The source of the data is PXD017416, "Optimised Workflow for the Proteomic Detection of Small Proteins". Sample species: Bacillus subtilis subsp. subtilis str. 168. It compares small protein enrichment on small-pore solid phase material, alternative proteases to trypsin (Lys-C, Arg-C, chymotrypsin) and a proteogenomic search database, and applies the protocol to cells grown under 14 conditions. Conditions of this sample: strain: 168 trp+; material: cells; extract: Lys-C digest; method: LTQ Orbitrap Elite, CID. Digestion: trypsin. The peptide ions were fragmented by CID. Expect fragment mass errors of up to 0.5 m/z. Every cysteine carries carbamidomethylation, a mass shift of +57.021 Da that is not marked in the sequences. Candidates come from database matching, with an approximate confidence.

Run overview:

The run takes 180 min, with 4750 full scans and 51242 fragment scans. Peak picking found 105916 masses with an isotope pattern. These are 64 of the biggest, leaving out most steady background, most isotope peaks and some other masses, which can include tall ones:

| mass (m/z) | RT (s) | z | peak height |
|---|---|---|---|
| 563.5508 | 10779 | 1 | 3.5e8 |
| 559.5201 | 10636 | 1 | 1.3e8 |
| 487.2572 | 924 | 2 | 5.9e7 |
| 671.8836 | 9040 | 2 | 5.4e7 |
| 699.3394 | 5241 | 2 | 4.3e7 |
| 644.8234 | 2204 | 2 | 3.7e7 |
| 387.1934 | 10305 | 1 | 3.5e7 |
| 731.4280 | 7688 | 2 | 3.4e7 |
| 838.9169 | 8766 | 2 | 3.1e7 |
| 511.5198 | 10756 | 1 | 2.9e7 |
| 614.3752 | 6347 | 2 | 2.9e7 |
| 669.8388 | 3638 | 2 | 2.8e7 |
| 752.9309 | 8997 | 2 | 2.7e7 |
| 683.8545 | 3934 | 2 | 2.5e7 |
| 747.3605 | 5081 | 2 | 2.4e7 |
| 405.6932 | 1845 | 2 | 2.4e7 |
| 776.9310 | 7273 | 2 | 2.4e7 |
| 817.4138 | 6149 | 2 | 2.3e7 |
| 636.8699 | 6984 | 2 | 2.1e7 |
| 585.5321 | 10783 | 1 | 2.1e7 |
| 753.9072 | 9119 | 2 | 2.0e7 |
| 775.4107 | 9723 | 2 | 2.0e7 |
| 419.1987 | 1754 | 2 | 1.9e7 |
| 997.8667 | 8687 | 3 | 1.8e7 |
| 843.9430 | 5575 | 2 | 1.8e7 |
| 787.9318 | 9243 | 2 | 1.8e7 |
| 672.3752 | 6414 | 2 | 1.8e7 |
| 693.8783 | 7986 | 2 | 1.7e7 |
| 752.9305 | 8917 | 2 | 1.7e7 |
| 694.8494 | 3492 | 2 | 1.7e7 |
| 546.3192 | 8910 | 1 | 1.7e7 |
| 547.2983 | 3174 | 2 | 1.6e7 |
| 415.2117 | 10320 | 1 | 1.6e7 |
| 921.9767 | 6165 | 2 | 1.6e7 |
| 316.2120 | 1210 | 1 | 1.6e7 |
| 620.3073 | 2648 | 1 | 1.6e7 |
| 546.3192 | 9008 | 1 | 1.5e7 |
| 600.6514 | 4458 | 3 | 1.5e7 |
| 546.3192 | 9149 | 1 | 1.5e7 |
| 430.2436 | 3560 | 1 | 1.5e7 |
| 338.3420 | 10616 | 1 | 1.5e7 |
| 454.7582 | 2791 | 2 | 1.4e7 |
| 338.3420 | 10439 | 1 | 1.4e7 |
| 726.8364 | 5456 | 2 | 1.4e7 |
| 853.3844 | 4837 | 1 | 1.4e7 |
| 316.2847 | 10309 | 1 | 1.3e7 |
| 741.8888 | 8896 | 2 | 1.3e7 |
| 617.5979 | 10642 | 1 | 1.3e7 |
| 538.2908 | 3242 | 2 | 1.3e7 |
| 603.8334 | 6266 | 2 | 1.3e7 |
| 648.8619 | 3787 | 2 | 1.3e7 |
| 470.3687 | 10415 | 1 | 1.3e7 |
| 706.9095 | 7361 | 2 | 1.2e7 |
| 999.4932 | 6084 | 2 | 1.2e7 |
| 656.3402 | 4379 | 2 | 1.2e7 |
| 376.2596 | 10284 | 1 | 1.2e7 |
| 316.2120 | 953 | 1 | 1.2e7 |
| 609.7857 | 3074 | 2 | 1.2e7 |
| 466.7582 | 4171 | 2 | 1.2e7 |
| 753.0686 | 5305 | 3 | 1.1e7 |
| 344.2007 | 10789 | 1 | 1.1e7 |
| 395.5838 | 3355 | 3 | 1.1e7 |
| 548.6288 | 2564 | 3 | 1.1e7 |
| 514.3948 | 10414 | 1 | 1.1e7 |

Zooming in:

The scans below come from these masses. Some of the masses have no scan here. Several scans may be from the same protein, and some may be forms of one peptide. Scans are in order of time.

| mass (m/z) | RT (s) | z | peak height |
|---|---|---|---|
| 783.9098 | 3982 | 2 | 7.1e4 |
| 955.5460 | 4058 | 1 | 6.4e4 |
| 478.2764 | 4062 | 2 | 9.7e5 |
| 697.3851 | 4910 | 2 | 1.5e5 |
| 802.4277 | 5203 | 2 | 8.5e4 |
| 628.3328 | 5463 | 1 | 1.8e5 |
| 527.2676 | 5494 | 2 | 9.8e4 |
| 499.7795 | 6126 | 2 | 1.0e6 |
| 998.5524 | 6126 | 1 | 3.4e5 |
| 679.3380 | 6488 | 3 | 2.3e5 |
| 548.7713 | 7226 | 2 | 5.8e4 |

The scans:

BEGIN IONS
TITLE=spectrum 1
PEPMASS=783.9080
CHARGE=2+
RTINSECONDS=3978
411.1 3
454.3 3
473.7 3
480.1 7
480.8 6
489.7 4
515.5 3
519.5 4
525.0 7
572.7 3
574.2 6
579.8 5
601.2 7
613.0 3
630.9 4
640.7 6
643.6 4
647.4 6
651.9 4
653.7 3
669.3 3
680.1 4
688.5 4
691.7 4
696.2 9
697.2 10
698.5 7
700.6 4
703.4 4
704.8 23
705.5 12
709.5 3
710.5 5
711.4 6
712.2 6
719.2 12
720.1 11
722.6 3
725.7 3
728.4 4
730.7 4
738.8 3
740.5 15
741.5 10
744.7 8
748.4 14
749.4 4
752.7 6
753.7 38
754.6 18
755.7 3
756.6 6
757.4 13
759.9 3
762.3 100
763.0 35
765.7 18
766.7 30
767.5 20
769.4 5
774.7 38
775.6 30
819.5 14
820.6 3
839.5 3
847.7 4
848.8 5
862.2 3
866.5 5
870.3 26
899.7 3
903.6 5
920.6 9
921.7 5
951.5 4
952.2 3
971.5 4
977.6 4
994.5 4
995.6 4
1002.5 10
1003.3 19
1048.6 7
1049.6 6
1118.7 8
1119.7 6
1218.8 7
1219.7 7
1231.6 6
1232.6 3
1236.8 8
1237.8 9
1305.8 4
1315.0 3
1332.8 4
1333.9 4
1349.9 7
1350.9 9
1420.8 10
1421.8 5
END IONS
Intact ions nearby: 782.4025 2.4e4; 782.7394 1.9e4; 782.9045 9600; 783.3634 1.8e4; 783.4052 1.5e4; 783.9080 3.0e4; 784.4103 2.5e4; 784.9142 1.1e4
Identified fragments:
519.5  y5
647.4  y7
748.4  y8
994.5  y10
697.2  y13++
819.5  b6
920.6  b7
1048.6  b9
1236.8  b11
1420.8  b13
703.4  b5-NH3
774.7  p-H2O++
749.4  y8 iso1
820.6  b6 iso1
921.7  b7 iso1
1049.6  b9 iso1
1421.8  b13 iso1
Peptide: [Carbamyl]-MNQRFVTGASTIAK (75%)
From: Uncharacterized beta-barrel protein YwiB (ywiB, O07624), if the peptide is right

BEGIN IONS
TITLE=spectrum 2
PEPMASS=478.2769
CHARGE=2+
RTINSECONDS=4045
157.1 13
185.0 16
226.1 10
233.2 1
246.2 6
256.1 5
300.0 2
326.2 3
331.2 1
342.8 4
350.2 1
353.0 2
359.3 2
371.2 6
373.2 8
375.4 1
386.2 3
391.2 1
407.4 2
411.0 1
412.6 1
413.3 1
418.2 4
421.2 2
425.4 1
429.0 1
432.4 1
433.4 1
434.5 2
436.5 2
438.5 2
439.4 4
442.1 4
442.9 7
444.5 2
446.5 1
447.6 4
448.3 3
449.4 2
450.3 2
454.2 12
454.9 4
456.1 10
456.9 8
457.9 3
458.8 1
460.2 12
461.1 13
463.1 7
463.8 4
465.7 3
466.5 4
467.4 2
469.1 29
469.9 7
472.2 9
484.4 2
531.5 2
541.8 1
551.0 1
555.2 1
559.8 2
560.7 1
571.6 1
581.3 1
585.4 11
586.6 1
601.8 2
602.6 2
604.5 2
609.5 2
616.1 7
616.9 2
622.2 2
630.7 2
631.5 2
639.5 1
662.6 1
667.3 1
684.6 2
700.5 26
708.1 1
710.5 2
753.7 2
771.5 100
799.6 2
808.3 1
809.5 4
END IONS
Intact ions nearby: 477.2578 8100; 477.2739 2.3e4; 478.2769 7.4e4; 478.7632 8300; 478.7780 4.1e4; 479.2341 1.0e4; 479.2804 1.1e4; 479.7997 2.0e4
Identified fragments:
246.2  y2
472.2  y4
585.4  y5
700.5  y6
771.5  y7
386.2  y7++
442.9  y8++
185.0  b2
256.1  b3
371.2  b4
809.5  b8
454.2  y4-H2O
157.1  a2
469.1  p-H2O++
Peptide: ALADLPEVK (99%)
From: Fe-S protein maturation auxiliary factor YitW (yitW, P70949)

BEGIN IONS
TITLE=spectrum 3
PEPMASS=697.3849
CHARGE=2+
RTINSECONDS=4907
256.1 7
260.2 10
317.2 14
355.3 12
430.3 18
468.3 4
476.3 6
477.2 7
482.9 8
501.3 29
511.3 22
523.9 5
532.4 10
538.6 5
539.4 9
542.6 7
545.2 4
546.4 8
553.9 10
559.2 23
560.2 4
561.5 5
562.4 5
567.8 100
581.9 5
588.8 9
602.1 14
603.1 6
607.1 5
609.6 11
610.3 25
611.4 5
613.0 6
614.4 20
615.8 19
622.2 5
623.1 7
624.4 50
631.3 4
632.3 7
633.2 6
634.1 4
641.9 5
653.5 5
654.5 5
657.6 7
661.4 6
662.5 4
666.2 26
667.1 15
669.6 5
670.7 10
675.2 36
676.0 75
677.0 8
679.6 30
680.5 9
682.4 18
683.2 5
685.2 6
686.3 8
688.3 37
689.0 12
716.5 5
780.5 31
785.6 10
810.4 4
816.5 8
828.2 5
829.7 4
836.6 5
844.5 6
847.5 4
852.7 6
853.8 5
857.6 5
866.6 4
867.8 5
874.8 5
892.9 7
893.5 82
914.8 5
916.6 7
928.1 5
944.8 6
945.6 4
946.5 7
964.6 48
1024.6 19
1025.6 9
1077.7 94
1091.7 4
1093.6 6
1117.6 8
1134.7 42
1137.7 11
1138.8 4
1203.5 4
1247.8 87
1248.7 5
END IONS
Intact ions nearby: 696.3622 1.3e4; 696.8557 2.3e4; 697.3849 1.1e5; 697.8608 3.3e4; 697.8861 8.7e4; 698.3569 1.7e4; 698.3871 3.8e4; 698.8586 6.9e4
Identified fragments:
260.2  y2
317.2  y3
430.3  y4
501.3  y5
614.4  y6
785.6  y7
780.5  b6
893.5  b7
964.6  b8
1077.7  b9
539.4  b9++
1134.7  b10
567.8  b10++
1247.8  b11
624.4  b11++
1117.6  b10-NH3
688.3  p-H2O++
1248.7  b11 iso1
Peptide: MSRYAK[Carbamyl]IALGIQ (90%)
From: Fe-S protein maturation auxiliary factor YitW (yitW, P70949)

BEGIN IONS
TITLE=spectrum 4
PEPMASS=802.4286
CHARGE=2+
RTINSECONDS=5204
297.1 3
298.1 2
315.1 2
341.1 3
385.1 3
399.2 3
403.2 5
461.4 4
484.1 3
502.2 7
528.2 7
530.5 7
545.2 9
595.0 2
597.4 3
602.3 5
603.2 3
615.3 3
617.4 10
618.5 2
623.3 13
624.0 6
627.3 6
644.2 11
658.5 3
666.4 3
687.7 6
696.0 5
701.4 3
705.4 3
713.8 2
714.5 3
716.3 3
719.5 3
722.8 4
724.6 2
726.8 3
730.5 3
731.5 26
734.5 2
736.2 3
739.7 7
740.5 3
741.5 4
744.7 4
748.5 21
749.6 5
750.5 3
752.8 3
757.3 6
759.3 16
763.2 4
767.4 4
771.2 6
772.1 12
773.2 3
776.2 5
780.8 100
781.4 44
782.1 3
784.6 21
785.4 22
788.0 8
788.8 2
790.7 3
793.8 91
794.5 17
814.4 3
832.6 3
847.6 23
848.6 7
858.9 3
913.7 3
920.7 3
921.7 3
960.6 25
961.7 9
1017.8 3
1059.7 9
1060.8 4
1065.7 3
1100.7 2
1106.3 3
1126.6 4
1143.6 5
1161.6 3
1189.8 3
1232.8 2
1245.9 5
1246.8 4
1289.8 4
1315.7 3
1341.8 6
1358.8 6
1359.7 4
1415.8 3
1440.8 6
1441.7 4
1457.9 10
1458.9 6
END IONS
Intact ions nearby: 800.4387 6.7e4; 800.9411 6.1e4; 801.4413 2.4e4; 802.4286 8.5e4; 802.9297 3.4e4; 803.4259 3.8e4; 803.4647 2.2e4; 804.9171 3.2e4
Identified fragments:
461.4  y5
617.4  y6
748.5  y7
847.6  y8
960.6  y9
1059.7  y10
1245.9  y12
623.3  y12++
731.5  y14++
545.2  b5
644.2  b6
757.3  b7
1143.6  b10
1358.8  b13
1457.9  b14
730.5  y7-H2O
341.1  b3-H2O
1126.6  b10-NH3
1341.8  b13-NH3
1440.8  b14-NH3
793.8  p-H2O++
618.5  y6 iso1
749.6  y7 iso1
848.6  y8 iso1
961.7  y9 iso1
1060.8  y10 iso1
1246.8  y12 iso1
1359.7  b13 iso1
1441.7  b14-NH3 iso1
1458.9  b14 iso1
Peptide: [Carbamyl]-VSEGEVLVMRSGAVK (80%)
From: Uncharacterized beta-barrel protein YwiB (ywiB, O07624), if the peptide is right

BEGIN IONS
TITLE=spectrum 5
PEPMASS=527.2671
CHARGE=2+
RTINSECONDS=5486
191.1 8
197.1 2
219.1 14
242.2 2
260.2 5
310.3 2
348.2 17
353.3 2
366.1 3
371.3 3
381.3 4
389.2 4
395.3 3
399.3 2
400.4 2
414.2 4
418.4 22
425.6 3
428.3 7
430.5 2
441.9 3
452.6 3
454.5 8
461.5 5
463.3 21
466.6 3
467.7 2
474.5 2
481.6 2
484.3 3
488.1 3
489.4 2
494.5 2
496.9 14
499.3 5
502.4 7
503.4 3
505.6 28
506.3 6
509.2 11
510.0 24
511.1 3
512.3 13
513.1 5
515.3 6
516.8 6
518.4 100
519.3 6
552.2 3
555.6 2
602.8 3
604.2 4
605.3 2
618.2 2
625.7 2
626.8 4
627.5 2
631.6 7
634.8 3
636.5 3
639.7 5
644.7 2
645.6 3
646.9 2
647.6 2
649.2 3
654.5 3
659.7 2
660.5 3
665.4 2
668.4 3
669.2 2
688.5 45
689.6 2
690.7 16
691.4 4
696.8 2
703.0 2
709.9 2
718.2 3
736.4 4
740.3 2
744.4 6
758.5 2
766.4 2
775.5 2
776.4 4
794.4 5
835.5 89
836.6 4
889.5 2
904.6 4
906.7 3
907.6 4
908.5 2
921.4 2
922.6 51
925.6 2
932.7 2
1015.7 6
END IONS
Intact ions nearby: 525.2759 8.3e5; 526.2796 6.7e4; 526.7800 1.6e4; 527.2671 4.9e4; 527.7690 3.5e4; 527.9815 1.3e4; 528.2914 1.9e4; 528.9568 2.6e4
Identified fragments:
260.2  y2
502.4  y4
688.5  y6
835.5  y7
418.4  y7++
922.6  y8
219.1  b2
366.1  b3
552.2  b5
665.4  b6
794.4  b7
907.6  b8
371.3  y3-H2O
904.6  y8-H2O
348.2  b3-H2O
776.4  b7-H2O
889.5  b8-H2O
191.1  a2
518.4  p-H2O++
503.4  y4 iso1
689.6  y6 iso1
836.6  y7 iso1
908.5  b8 iso1
Peptide: MSFGELELK (99%)
From: Uncharacterized beta-barrel protein YwiB (ywiB, O07624)

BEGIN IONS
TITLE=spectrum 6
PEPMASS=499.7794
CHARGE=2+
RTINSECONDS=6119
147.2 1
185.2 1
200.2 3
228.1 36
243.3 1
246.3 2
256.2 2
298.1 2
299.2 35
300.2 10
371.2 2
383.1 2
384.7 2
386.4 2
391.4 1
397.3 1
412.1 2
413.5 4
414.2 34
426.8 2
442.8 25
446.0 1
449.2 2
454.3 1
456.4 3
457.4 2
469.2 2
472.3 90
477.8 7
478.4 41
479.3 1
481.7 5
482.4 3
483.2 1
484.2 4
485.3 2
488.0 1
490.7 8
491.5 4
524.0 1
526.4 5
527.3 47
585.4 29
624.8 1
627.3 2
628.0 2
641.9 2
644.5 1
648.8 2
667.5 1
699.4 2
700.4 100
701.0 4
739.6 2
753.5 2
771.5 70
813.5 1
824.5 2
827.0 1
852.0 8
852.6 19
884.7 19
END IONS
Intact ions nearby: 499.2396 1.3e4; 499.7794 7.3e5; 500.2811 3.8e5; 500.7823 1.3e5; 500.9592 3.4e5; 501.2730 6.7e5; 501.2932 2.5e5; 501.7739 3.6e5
Compared with scan 2, this peptide measures about 43.00 Da heavier. Shared peaks include scan 2's y2, y4, y5, y6, y7 and y8++. Shifted by that mass: that scan's b2 to 228.1, b3 to 299.2, b4 to 414.2, b8 to 852.6.
Identified fragments:
246.3  y2
472.3  y4
585.4  y5
700.4  y6
771.5  y7
884.7  y8
442.8  y8++
228.1  b2
299.2  b3
414.2  b4
527.3  b5
852.6  b8
200.2  a2
Peptide: [Carbamyl]-ALADLPEVK (85%)
From: Fe-S protein maturation auxiliary factor YitW (yitW, P70949)

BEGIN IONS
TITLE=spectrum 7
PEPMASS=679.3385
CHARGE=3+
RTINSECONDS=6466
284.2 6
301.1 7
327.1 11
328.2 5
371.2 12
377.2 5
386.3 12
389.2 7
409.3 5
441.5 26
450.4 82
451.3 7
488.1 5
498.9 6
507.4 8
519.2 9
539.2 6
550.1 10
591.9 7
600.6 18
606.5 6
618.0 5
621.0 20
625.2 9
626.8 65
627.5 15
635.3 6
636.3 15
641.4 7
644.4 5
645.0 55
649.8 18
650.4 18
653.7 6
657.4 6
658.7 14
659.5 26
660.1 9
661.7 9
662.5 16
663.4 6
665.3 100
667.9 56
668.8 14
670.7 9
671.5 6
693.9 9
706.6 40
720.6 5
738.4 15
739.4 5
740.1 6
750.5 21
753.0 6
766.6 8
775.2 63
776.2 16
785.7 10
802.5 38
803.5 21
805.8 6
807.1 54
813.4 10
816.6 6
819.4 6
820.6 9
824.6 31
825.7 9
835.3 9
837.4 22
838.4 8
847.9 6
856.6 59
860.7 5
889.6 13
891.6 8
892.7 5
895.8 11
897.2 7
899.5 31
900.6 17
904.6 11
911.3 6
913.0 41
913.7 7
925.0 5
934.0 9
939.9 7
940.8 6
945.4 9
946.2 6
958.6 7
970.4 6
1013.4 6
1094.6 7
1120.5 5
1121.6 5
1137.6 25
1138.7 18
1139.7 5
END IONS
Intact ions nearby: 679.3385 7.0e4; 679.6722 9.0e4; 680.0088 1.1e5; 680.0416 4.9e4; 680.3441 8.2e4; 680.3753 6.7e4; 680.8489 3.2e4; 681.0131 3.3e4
Identified fragments:
519.2  y4
802.5  y6
899.5  y7
450.4  y7++
507.4  y8++
600.6  y9++
649.8  y10++
706.6  y11++
775.2  y12++
824.6  y13++
626.8  y15+++
389.2  b3
488.1  b4
625.2  b5
738.4  b6
837.4  b7
1137.6  b9
618.0  b10++
945.4  b15++
371.2  b3-H2O
819.4  b7-H2O
750.5  b12-H2O++
739.4  b6 iso1
803.5  y6 iso1
838.4  b7 iso1
900.6  y7 iso1
1138.7  b9 iso1
Peptide: [Carbamyl]-DTEVHIVWNPPWTRDK (75%)
From: Fe-S protein maturation auxiliary factor YitW (yitW, P70949), if the peptide is right

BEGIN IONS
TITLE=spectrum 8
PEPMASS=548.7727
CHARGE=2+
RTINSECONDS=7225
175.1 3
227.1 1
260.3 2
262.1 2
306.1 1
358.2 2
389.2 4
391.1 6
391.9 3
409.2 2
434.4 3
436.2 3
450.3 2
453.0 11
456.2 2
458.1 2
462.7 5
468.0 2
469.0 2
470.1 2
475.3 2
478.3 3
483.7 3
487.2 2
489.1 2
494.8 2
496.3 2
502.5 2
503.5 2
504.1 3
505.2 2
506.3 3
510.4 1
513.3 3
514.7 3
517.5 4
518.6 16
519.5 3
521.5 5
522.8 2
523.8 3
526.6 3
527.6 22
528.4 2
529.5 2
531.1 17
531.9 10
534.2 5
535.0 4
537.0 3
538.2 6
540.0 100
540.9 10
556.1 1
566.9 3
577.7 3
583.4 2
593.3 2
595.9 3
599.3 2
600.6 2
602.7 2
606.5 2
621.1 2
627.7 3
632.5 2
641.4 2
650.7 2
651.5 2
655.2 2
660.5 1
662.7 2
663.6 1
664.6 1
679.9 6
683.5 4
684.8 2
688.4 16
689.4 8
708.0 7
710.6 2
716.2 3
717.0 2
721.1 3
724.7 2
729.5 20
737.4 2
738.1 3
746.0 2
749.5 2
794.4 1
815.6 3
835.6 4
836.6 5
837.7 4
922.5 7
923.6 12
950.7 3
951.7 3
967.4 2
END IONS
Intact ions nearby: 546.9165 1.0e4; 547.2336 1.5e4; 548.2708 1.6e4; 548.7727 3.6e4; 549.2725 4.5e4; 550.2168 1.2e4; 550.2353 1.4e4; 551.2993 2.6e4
Compared with scan 5, this peptide measures about 43.01 Da heavier. Recurring here: scan 5's y4, y6 and y7. Shifted by that mass: scan 5's b2 to 262.1, b3 to 409.2.
Identified fragments:
389.2  y3
502.5  y4
688.4  y6
835.6  y7
175.1  b1
262.1  b2
409.2  b3
453.0  y8-H2O++
391.1  b3-H2O
540.0  p-H2O++
689.4  y6 iso1
Peptide: [Carbamyl]-MSFGELELK (85%)
From: Uncharacterized beta-barrel protein YwiB (ywiB, O07624)

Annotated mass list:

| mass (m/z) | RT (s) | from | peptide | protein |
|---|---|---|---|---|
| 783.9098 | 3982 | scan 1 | [Carbamyl]-MNQRFVTGASTIAK (uncertain) | ywiB, if the peptide is right |
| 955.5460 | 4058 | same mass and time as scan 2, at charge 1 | ALADLPEVK | yitW |
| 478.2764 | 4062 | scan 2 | ALADLPEVK | yitW |
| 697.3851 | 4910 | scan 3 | MSRYAK[Carbamyl]IALGIQ | yitW |
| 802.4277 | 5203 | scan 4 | [Carbamyl]-VSEGEVLVMRSGAVK (uncertain) | ywiB, if the peptide is right |
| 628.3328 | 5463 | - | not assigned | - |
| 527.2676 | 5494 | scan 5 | MSFGELELK | ywiB |
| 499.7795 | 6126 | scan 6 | [Carbamyl]-ALADLPEVK | yitW |
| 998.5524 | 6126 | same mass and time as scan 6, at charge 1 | [Carbamyl]-ALADLPEVK | yitW |
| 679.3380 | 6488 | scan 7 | [Carbamyl]-DTEVHIVWNPPWTRDK (uncertain) | yitW, if the peptide is right |
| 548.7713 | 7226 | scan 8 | [Carbamyl]-MSFGELELK | ywiB |

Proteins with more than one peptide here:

- Scans 2, 3 and 6: 2 peptides of Fe-S protein maturation auxiliary factor YitW (yitW, P70949). These scans cover residues 66-74 and 91-102 of its 102 residues. Scan 7 may belong here too.